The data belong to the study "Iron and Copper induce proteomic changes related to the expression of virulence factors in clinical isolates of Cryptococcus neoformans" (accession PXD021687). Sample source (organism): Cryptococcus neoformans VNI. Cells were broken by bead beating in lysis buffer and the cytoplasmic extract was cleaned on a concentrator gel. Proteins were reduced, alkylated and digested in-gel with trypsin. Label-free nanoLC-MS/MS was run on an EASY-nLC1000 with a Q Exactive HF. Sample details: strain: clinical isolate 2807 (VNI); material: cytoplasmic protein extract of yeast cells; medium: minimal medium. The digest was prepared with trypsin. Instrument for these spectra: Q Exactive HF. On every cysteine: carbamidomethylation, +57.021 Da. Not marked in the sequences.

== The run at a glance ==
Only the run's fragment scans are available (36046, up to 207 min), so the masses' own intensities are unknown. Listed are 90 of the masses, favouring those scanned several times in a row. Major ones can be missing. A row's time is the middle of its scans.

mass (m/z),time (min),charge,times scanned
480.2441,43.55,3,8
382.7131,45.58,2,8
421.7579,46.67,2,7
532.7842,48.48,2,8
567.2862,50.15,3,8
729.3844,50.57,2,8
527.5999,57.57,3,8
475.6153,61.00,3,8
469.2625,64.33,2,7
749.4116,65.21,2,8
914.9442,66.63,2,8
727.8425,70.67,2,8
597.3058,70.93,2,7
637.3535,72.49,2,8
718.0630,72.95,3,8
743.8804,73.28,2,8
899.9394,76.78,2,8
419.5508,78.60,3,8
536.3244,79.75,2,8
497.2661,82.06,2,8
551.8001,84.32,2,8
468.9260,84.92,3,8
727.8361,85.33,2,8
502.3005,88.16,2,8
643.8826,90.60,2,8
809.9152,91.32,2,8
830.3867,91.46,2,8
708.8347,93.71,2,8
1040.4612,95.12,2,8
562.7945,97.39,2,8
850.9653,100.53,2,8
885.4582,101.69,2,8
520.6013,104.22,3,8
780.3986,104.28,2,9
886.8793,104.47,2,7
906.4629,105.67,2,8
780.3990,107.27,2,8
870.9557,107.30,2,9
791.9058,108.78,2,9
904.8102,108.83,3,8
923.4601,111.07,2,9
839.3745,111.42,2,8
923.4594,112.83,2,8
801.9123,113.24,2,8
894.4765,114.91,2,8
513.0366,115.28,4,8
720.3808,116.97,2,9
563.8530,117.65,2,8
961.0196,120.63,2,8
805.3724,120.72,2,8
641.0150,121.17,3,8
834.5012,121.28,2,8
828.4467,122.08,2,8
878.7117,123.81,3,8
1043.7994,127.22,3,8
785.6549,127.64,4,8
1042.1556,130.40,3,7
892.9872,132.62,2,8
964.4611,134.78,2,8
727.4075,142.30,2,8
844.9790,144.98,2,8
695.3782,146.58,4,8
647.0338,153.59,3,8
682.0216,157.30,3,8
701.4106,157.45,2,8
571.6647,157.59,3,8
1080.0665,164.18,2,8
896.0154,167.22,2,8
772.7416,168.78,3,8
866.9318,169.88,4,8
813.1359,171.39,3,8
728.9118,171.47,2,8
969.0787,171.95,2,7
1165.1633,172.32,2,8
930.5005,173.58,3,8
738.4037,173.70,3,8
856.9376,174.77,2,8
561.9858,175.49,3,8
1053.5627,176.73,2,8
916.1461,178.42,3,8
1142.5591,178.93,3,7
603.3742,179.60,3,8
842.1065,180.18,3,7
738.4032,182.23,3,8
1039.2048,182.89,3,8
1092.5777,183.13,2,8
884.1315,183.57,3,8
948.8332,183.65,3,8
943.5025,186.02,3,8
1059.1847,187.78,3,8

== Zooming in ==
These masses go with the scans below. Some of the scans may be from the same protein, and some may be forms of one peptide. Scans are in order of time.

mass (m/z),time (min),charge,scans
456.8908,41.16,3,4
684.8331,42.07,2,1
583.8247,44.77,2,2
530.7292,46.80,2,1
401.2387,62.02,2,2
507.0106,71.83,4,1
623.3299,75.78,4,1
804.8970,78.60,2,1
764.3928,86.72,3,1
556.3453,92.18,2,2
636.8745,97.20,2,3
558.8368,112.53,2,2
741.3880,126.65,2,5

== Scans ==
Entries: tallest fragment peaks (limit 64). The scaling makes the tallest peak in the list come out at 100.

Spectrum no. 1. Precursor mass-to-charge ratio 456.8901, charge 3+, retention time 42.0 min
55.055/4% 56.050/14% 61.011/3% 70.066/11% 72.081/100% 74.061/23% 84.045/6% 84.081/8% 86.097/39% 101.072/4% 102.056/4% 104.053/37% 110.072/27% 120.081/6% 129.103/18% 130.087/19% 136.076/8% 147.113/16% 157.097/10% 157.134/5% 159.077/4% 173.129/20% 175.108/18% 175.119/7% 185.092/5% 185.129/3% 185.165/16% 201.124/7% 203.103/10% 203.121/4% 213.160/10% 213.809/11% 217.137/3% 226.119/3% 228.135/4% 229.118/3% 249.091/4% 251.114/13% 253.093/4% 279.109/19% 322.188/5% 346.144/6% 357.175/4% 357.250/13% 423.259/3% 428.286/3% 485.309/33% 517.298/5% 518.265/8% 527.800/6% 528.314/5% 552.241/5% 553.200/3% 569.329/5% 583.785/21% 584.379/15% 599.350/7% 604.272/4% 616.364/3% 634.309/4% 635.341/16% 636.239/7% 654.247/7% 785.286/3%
Peak identities:
147.11,y1
74.06,y1²⁺
357.25,y3
428.29,y4
485.31,y5
584.38,y6
253.09,b2
553.20,b6
654.25,b7
785.29,b8
129.10,y1-H2O
130.09,y1-NH3
636.24,b7-H2O
157.10,internal-VG
159.08,internal-GT
226.12,internal-GAP
228.14,internal-VGA
70.07,imm P
72.08,imm V
84.05,imm E-H2O
84.08,imm K-NH3
86.10,imm L/I
102.06,imm E
104.05,imm M
110.07,imm H
Peptide call: DHGEGGTMVGAPLK
Confidence in the match: 99%
Protein: Orotate phosphoribosyltransferase (URA5, J9VQB3)

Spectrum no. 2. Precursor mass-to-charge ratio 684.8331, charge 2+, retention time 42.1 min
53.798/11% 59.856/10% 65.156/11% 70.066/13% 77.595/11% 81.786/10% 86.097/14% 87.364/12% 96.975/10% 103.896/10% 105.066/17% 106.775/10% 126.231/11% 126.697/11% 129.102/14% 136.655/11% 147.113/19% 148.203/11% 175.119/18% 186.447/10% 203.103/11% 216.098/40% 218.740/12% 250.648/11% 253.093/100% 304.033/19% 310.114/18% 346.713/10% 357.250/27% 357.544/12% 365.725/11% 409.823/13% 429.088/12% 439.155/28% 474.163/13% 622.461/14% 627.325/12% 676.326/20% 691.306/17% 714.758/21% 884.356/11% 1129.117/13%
Same neutral mass as scan 1, in a different charge state and at about the same time. The peaks in common include scan 1's b2, y1 and y3.
Peak identities:
147.11,y1
357.25,y3
627.33,y13²⁺
253.09,b2
310.11,b3
439.16,b4
884.36,b9
129.10,y1-H2O
216.10,internal-GGT
70.07,imm P
86.10,imm L/I
Peptide call: DHGEGGTMVGAPLK
Confidence in the match: 99%
Protein: Orotate phosphoribosyltransferase (URA5, J9VQB3)

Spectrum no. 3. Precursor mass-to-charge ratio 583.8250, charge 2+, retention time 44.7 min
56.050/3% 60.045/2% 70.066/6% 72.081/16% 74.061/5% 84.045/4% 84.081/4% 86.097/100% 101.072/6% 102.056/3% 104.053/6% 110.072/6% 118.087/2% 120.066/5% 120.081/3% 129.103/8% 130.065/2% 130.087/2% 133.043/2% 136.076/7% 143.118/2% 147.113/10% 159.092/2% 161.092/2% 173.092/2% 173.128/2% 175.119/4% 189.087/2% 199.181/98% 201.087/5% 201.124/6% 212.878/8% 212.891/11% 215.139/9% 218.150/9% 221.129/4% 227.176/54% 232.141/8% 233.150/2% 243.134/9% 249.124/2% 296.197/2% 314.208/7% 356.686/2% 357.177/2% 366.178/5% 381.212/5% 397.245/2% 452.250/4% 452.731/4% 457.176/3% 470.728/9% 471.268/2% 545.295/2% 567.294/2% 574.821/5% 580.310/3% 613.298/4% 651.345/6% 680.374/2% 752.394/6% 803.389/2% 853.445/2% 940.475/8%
Peak identities:
147.11,y1
218.15,y2
381.21,y3
452.25,y4
580.31,y5
651.35,y6
752.39,y7
853.45,y8
940.48,y9
227.18,b2
314.21,b3
129.10,y1-H2O
130.09,y1-NH3
201.12,y2-NH3
296.20,b3-H2O
397.25,b4-H2O
199.18,a2
574.82,precursor-H2O²⁺
161.09,internal-ST-CO
173.09,internal-TA
189.09,internal-ST
60.05,imm S
74.06,imm T
84.05,imm Q-NH3
84.08,imm K-NH3
86.10,imm L/I
101.07,imm Q
136.08,imm Y
Peptide call: LLSTTAQAYAK
Confidence in the match: 99%
Protein: Orotate phosphoribosyltransferase (URA5, J9VQB3)

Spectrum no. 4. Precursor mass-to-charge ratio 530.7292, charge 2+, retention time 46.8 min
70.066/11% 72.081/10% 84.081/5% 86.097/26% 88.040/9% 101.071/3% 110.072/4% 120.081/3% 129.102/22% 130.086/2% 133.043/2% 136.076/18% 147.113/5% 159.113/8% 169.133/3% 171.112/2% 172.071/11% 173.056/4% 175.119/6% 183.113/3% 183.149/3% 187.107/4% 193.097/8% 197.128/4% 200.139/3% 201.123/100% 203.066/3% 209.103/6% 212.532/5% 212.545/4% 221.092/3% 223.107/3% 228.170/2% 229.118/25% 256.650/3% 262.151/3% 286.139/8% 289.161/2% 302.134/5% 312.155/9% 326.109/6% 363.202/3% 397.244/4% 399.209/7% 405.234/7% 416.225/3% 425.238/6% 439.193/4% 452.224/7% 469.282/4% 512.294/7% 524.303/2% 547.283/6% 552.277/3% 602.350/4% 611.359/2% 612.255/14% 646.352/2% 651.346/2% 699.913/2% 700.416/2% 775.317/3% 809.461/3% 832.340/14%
Peak identities:
175.12,y1
289.16,y2
452.22,y3
612.26,y4
775.32,y5
832.34,y6
229.12,b2
286.14,b3
88.04,a1
201.12,a2
171.11,internal-IG
193.10,internal-GY-CO
221.09,internal-GY
86.10,imm L/I
133.04,imm C(cam)
136.08,imm Y
Peptide call: DIGYCYNR
Confidence in the match: 99%
Protein: Orotate phosphoribosyltransferase (URA5, J9VQB3)

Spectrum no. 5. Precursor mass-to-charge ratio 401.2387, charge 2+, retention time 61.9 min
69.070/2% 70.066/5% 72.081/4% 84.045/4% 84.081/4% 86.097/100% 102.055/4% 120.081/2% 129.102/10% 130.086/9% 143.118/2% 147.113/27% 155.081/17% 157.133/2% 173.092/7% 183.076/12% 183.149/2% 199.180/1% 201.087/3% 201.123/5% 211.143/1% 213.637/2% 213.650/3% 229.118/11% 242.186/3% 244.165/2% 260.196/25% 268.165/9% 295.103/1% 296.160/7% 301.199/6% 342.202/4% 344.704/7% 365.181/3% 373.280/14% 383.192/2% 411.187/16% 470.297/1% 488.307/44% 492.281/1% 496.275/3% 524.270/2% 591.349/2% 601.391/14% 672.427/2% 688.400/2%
Peak identities:
147.11,y1
260.20,y2
373.28,y3
488.31,y4
601.39,y5
301.20,y5²⁺
672.43,y6
201.09,b2
129.10,y1-H2O
130.09,y1-NH3
242.19,y2-H2O
470.30,y4-H2O
183.08,b2-H2O
296.16,b3-H2O
411.19,b4-H2O
524.27,b5-H2O
102.06,a1
173.09,a2
201.12,internal-ID-CO
229.12,internal-ID
342.20,internal-IDI
84.05,imm E-H2O
84.08,imm K-NH3
86.10,imm L/I
Peptide call: EAIDILK
Confidence in the match: 98%
Protein: Orotate phosphoribosyltransferase (URA5, J9VQB3)

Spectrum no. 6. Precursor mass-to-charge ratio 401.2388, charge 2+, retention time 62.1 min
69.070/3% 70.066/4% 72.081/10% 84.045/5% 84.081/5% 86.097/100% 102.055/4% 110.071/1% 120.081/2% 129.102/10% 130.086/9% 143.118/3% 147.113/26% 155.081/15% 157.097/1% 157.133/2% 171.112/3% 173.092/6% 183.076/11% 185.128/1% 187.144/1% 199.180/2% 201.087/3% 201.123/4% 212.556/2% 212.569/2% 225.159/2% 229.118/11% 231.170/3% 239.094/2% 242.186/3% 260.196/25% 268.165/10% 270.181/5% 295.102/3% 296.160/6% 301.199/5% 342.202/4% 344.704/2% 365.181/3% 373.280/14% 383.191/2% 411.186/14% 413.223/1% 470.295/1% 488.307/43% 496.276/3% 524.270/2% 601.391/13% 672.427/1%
Same precursor as scan 5 and at about the same time. Recurring here: scan 5's b2, y1, y2, y3, y4, y5, y5²⁺ and y6.
Peak identities:
147.11,y1
260.20,y2
373.28,y3
488.31,y4
601.39,y5
301.20,y5²⁺
672.43,y6
201.09,b2
129.10,y1-H2O
130.09,y1-NH3
242.19,y2-H2O
470.30,y4-H2O
183.08,b2-H2O
296.16,b3-H2O
411.19,b4-H2O
524.27,b5-H2O
102.06,a1
173.09,a2
157.13,internal-AI-CO
185.13,internal-AI
201.12,internal-ID-CO
229.12,internal-ID
342.20,internal-IDI
84.05,imm E-H2O
84.08,imm K-NH3
86.10,imm L/I
Peptide call: EAIDILK
Confidence in the match: 98%
Protein: Orotate phosphoribosyltransferase (URA5, J9VQB3)

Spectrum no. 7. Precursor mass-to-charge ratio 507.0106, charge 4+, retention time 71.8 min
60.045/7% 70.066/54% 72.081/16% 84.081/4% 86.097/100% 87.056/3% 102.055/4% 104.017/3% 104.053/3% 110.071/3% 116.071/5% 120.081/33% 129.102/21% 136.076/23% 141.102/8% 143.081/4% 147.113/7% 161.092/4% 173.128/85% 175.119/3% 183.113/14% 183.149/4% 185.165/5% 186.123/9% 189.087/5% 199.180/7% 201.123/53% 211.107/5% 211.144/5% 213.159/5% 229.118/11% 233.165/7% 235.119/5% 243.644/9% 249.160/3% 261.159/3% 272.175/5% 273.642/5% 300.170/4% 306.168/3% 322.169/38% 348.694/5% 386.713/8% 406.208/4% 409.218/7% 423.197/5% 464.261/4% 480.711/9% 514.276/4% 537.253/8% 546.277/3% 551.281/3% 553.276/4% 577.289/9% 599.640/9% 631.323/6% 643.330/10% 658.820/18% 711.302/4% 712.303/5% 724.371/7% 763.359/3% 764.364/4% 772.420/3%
Peak identities:
175.12,y1
409.22,y3
546.28,y4
273.64,y4²⁺
643.33,y5
322.17,y5²⁺
423.20,y7²⁺
480.71,y8²⁺
537.25,y9²⁺
599.64,y15³⁺
229.12,b2
211.11,b2-H2O
464.26,b4-H2O
724.37,b6-H2O
102.06,a1
201.12,a2
183.15,internal-PL-CO
211.14,internal-PL
235.12,internal-PH
514.28,internal-PRPY
60.05,imm S
70.07,imm P
72.08,imm V
86.10,imm L/I
110.07,imm H
120.08,imm F
136.08,imm Y
Peptide call: EVPRPYPLIDSDPHFSR
Confidence in the match: 99%
Protein: Uncharacterized protein (CNAG_03544, J9VVX0)

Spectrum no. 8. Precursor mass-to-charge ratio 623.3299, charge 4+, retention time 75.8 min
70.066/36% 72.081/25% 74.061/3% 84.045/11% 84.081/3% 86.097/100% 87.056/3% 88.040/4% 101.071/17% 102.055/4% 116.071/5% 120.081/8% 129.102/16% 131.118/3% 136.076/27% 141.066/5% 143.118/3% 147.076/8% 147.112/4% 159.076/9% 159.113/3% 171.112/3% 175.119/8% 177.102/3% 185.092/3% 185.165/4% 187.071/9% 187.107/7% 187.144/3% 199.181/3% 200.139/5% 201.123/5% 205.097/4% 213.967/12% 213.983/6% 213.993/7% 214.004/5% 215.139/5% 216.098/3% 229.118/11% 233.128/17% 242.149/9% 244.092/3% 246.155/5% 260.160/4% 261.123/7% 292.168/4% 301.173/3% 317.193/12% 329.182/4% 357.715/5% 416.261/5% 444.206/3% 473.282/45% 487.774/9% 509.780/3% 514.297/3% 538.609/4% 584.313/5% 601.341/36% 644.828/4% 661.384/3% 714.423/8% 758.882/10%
Peak identities:
175.12,y1
246.16,y2
317.19,y3
416.26,y4
473.28,y5
601.34,y6
301.17,y6²⁺
714.42,y7
357.72,y7²⁺
487.77,y9²⁺
200.14,b2
329.18,b3
514.30,b5
242.15,b7³⁺
644.83,b12²⁺
758.88,b14²⁺
538.61,b15³⁺
584.31,y6-NH3
185.09,b4-NH3²⁺
143.12,internal-VA-CO
159.08,internal-EG-CO
171.11,internal-VA
187.07,internal-EG
201.12,internal-LD-CO
216.10,internal-SQ
229.12,internal-LD
233.13,internal-PY-CO
261.12,internal-PY
444.21,internal-SQLD
70.07,imm P
72.08,imm V
84.05,imm E-H2O
84.08,imm K-NH3
86.10,imm L/I
88.04,imm D
101.07,imm Q
102.06,imm E
136.08,imm Y
Peptide call: AKEGKPLYGESQLDPYLQGVAAR
Confidence in the match: 99%
Protein: Uncharacterized protein (CNAG_03544, J9VVX0)

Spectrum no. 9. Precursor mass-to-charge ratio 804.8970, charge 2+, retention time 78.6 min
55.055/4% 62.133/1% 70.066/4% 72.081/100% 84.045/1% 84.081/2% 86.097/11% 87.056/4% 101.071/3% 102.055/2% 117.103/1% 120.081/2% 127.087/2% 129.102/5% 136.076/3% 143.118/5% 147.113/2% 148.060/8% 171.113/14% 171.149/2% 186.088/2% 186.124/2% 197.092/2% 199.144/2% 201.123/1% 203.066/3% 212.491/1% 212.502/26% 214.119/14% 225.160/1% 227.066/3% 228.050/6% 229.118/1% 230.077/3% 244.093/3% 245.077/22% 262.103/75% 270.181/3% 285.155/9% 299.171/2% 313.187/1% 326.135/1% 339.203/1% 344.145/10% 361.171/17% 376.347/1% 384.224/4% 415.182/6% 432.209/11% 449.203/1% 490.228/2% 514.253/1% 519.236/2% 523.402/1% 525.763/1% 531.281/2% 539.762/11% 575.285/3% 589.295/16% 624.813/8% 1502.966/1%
Peak identities: none
Peptide call: unassigned

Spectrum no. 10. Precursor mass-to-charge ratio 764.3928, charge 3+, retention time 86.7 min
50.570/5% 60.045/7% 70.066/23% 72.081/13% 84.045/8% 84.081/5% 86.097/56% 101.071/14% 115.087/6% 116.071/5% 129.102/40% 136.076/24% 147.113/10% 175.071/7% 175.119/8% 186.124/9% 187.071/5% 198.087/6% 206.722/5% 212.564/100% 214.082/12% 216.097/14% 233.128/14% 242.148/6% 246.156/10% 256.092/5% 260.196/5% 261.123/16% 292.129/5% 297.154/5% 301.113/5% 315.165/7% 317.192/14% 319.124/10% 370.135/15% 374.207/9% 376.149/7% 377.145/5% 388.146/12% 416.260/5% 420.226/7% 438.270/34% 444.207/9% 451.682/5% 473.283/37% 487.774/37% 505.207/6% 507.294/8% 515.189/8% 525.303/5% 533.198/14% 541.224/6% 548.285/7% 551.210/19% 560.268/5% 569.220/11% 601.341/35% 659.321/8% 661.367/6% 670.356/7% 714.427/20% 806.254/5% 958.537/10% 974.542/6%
Compared with scan 8, the neutral mass is about 199.13 Da lighter. The peaks in common include that scan's y1, y2, y3, y4, y5, y6, y7 and y9²⁺. Shifted by that mass, divided by the ion's charge: scan 8's b5 to 315.17 (b3 here), b14²⁺ to 659.32 (b12²⁺ here).
Peak identities:
175.12,y1
246.16,y2
317.19,y3
416.26,y4
473.28,y5
601.34,y6
714.43,y7
974.54,y9
487.77,y9²⁺
187.07,b2
315.17,b3
525.30,b5
659.32,b12²⁺
297.15,b3-H2O
507.29,b5-H2O
670.36,b6-H2O
242.15,internal-VAA
374.21,internal-PLY
376.15,internal-DPY
444.21,internal-SQLD
560.27,internal-PLYGE
60.05,imm S
70.07,imm P
72.08,imm V
84.05,imm E-H2O
84.08,imm K-NH3
86.10,imm L/I
101.07,imm Q
136.08,imm Y
Peptide call: EGKPLYGESQLDPYLQGVAAR
Confidence in the match: 99%
Protein: Uncharacterized protein (CNAG_03544, J9VVX0)

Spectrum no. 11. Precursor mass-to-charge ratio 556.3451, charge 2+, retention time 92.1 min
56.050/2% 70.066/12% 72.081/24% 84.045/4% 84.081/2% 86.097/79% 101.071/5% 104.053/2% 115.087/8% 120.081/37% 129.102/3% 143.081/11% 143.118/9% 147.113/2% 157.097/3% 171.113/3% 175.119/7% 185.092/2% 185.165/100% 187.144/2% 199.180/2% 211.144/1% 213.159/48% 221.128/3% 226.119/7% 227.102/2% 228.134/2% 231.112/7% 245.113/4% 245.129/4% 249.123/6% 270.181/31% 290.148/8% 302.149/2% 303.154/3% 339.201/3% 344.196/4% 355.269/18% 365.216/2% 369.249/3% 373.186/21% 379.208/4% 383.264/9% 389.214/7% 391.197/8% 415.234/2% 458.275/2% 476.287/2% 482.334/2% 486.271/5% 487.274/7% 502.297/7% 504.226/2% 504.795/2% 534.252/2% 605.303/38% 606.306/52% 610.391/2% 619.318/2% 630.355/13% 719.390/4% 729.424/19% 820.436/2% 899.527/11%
Peak identities:
175.12,y1
290.15,y2
389.21,y3
502.30,y4
630.36,y5
729.42,y6
365.22,y6²⁺
899.53,y8
213.16,b2
270.18,b3
383.26,b4
482.33,b5
610.39,b6
185.17,a2
355.27,a4
129.10,internal-VG-CO
143.12,internal-GI-CO
157.10,internal-VG
171.11,internal-GI
228.13,internal-VQ
369.25,internal-VGIV
72.08,imm V
84.05,imm Q-NH3
86.10,imm L/I
101.07,imm Q
Peptide call: LVGIVQLVDR
Confidence in the match: 99%
Protein: Orotate phosphoribosyltransferase (URA5, J9VQB3)

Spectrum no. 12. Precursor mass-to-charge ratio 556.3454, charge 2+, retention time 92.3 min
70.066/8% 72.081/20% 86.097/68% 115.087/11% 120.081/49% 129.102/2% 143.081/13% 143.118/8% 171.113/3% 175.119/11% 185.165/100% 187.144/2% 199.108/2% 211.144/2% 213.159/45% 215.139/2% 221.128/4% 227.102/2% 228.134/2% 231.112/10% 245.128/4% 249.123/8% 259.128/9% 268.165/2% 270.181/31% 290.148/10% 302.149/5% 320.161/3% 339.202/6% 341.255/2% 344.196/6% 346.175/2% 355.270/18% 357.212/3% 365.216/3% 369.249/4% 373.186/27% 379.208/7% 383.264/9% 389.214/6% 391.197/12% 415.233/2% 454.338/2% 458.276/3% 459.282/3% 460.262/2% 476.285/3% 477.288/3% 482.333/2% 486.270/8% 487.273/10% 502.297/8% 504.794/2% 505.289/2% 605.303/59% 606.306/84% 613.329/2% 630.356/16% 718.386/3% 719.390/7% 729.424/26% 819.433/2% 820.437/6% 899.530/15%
Same precursor as scan 11 and at about the same time. The peaks in common include scan 11's y1, y2, y3, y4, y5, y6, y6²⁺ and y8.
Peak identities:
175.12,y1
290.15,y2
389.21,y3
502.30,y4
630.36,y5
729.42,y6
365.22,y6²⁺
899.53,y8
213.16,b2
270.18,b3
383.26,b4
482.33,b5
613.33,y5-NH3
185.17,a2
355.27,a4
454.34,a5
143.12,internal-GI-CO
171.11,internal-GI
228.13,internal-VQ
369.25,internal-VGIV
72.08,imm V
86.10,imm L/I
Peptide call: LVGIVQLVDR
Confidence in the match: 99%
Protein: Orotate phosphoribosyltransferase (URA5, J9VQB3)
Likely co-fragmented peptide: AAFTIPEFGR (2+), giving b2 143.08, y3 379.21, b4 391.20, y5 605.30, y6 718.39, y7 819.43

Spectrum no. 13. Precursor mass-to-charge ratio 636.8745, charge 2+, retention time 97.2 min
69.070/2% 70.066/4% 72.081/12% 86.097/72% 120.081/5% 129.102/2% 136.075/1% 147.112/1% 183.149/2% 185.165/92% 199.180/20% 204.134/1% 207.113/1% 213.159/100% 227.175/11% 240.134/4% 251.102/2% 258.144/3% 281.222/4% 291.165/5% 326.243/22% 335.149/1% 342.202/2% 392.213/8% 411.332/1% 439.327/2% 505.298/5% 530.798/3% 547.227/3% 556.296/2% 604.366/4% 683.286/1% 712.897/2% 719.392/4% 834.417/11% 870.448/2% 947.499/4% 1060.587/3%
Peak identities:
147.11,y1
204.13,y2
291.17,y3
392.21,y4
505.30,y5
604.37,y6
719.39,y7
834.42,y8
947.50,y9
1060.59,y10
530.80,y10²⁺
213.16,b2
326.24,b3
439.33,b4
129.10,y1-H2O
185.17,a2
411.33,a4
199.18,internal-II-CO
227.18,internal-II
342.20,internal-IID
72.08,imm V
86.10,imm L/I
Peptide call: IVIIDDVLTSGK
Confidence in the match: 99%
Protein: Orotate phosphoribosyltransferase (URA5, J9VQB3)

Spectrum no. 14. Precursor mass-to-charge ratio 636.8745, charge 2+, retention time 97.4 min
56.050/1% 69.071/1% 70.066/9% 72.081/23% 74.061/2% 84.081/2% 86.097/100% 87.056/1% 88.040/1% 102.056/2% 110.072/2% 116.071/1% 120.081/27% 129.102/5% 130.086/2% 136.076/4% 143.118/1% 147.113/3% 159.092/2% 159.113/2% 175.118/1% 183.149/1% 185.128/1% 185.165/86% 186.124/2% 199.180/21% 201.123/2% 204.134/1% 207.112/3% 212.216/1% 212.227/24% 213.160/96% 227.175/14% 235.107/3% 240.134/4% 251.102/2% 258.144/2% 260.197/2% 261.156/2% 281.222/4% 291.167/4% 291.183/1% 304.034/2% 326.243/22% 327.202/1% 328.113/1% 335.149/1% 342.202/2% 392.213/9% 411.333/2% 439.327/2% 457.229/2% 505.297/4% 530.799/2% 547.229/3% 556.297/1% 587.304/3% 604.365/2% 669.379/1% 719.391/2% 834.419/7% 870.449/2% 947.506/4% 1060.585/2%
The same precursor as scan 13 and at about the same time. Shared peaks include scan 13's y4, y5, y6, y7, y8, y9, y10 and y10²⁺.
Peak identities:
147.11,y1
204.13,y2
291.17,y3
392.21,y4
505.30,y5
604.37,y6
719.39,y7
834.42,y8
947.51,y9
1060.59,y10
530.80,y10²⁺
213.16,b2
326.24,b3
439.33,b4
669.38,b6
129.10,y1-H2O
130.09,y1-NH3
186.12,y2-H2O
185.17,a2
411.33,a4
199.18,internal-II-CO
227.18,internal-II
342.20,internal-IID
457.23,internal-IIDD
72.08,imm V
74.06,imm T
84.08,imm K-NH3
86.10,imm L/I
88.04,imm D
Peptide call: IVIIDDVLTSGK
Confidence in the match: 99%
Protein: Orotate phosphoribosyltransferase (URA5, J9VQB3)

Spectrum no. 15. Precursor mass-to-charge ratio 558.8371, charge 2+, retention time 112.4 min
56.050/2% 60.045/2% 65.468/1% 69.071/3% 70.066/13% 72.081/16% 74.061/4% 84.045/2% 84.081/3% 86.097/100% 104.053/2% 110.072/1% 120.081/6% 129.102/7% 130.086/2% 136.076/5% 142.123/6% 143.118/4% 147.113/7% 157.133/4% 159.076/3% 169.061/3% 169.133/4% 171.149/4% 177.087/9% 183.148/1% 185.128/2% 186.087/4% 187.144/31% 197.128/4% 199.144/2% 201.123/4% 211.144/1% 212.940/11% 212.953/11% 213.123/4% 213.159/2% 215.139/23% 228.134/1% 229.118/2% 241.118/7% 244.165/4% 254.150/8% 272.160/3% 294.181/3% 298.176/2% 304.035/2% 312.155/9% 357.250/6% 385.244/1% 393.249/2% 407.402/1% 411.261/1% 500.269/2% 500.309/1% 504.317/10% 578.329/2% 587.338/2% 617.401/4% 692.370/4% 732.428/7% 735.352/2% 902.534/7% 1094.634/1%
Peak identities:
147.11,y1
294.18,y2
504.32,y4
617.40,y5
732.43,y6
902.53,y8
215.14,b2
272.16,b3
385.24,b4
500.27,b5
129.10,y1-H2O
130.09,y1-NH3
197.13,b2-H2O
254.15,b3-H2O
187.14,a2
244.17,a3
357.25,a4
159.08,internal-TG
183.15,internal-LP-CO
201.12,internal-ID-CO
211.14,internal-LP
229.12,internal-ID
70.07,imm P
74.06,imm T
84.08,imm K-NH3
86.10,imm L/I
120.08,imm F
Peptide call: ITGIDLPLFK
Confidence in the match: 99%
Protein: RNA-binding protein with serine-rich domain 1 (CNAG_02995, J9VH09)

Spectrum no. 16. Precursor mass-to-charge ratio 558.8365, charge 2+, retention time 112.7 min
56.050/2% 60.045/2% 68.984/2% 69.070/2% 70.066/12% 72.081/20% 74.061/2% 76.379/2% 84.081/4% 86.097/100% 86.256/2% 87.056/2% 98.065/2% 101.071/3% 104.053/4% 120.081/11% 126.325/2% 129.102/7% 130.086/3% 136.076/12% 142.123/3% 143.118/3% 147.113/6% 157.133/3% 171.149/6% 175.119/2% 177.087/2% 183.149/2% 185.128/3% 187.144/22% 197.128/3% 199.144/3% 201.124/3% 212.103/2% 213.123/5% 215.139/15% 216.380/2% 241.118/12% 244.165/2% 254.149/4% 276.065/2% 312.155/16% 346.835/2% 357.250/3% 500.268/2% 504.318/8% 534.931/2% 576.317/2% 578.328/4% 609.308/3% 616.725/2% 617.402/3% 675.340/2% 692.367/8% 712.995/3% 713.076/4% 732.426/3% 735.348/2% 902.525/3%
Same precursor as scan 15 and at about the same time. The peaks in common include that scan's b2, b5, y1, y4, y5, y6 and y8.
Peak identities:
147.11,y1
504.32,y4
617.40,y5
732.43,y6
902.53,y8
215.14,b2
500.27,b5
129.10,y1-H2O
130.09,y1-NH3
197.13,b2-H2O
254.15,b3-H2O
187.14,a2
244.17,a3
70.07,imm P
74.06,imm T
84.08,imm K-NH3
86.10,imm L/I
120.08,imm F
Peptide call: ITGIDLPLFK
Confidence in the match: 99%
Protein: RNA-binding protein with serine-rich domain 1 (CNAG_02995, J9VH09)

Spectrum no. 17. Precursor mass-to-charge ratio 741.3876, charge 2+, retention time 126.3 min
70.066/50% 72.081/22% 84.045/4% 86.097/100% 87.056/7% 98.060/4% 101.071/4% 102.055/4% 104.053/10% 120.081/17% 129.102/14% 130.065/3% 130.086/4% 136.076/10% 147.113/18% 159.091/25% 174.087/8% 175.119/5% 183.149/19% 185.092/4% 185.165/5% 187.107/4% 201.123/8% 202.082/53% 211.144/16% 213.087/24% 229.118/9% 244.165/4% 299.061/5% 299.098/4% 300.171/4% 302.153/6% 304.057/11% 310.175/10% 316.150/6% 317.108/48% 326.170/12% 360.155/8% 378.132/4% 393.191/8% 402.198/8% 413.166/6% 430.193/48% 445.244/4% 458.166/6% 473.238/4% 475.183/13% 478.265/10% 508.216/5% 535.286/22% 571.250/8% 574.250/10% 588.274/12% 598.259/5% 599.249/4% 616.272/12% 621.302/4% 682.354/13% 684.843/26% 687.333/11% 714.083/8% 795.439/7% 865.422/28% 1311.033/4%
Peak identities:
147.11,y1
310.18,y2
478.27,y4
535.29,y5
682.35,y6
795.44,y7
684.84,y12²⁺
211.14,b2
326.17,b3
473.24,b4
687.33,b6
129.10,y1-H2O
130.09,y1-NH3
183.15,a2
445.24,a4
185.09,internal-PD-CO
213.09,internal-PD
360.16,internal-PDF
378.13,internal-DFD
475.18,internal-PDFD
574.25,internal-PDFDV
70.07,imm P
72.08,imm V
86.10,imm L/I
120.08,imm F
136.08,imm Y
Peptide call: IPDFDVLFGPAYK
Confidence in the match: 99%
Protein: Orotate phosphoribosyltransferase (URA5, J9VQB3)

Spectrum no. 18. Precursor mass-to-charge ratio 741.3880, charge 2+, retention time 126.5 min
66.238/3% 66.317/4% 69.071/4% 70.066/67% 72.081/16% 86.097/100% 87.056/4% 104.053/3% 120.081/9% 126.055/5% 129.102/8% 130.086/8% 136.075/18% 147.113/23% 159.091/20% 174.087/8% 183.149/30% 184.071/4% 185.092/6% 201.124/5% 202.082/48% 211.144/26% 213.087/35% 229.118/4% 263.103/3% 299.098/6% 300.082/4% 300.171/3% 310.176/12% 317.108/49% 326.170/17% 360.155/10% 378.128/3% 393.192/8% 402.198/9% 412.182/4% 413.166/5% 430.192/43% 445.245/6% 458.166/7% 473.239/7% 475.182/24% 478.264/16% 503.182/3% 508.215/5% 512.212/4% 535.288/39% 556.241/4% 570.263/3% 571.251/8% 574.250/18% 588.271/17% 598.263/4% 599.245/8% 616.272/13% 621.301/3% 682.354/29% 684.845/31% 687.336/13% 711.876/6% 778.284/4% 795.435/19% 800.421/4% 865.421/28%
The same precursor as scan 17 and at about the same time. Shared peaks include scan 17's b6, y1, y2, y4, y5, y6, y7 and y12²⁺.
Peak identities:
147.11,y1
310.18,y2
478.26,y4
535.29,y5
682.35,y6
795.44,y7
684.85,y12²⁺
211.14,b2
326.17,b3
473.24,b4
588.27,b5
687.34,b6
800.42,b7
129.10,y1-H2O
130.09,y1-NH3
570.26,b5-H2O
183.15,a2
445.25,a4
185.09,internal-PD-CO
213.09,internal-PD
263.10,internal-DF
360.16,internal-PDF
378.13,internal-DFD
475.18,internal-PDFD
574.25,internal-PDFDV
70.07,imm P
72.08,imm V
86.10,imm L/I
120.08,imm F
136.08,imm Y
Peptide call: IPDFDVLFGPAYK
Confidence in the match: 99%
Protein: Orotate phosphoribosyltransferase (URA5, J9VQB3)

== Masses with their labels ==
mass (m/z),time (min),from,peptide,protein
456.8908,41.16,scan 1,DHGEGGTMVGAPLK,URA5
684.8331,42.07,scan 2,DHGEGGTMVGAPLK,URA5
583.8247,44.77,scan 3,LLSTTAQAYAK,URA5
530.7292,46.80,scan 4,DIGYCYNR,URA5
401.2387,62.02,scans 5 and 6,EAIDILK,URA5
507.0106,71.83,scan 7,EVPRPYPLIDSDPHFSR,Uncharacterized protein (J9VVX0)
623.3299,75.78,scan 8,AKEGKPLYGESQLDPYLQGVAAR,Uncharacterized protein (J9VVX0)
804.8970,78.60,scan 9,unassigned,-
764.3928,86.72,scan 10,EGKPLYGESQLDPYLQGVAAR,Uncharacterized protein (J9VVX0)
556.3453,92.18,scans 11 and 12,LVGIVQLVDR,URA5
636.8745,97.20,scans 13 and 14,IVIIDDVLTSGK,URA5
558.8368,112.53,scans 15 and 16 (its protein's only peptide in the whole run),ITGIDLPLFK,RNA-binding protein with serine-rich domain 1 (J9VH09) (rests on one peptide)
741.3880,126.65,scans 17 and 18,IPDFDVLFGPAYK,URA5

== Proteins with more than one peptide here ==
- Scans 1, 2, 3, 4, 5, 6, 11, 12, 13, 14, 17 and 18: 7 peptides of Orotate phosphoribosyltransferase (URA5, J9VQB3). These scans cover residues 50-60, 67-79, 98-105, 110-123, 126-137, 141-147 and 154-163 of its 225 residues.
- Scans 7, 8 and 10: 3 peptides of Uncharacterized protein (CNAG_03544, J9VVX0). These scans cover residues 5-21 and 109-131 of its 170 residues.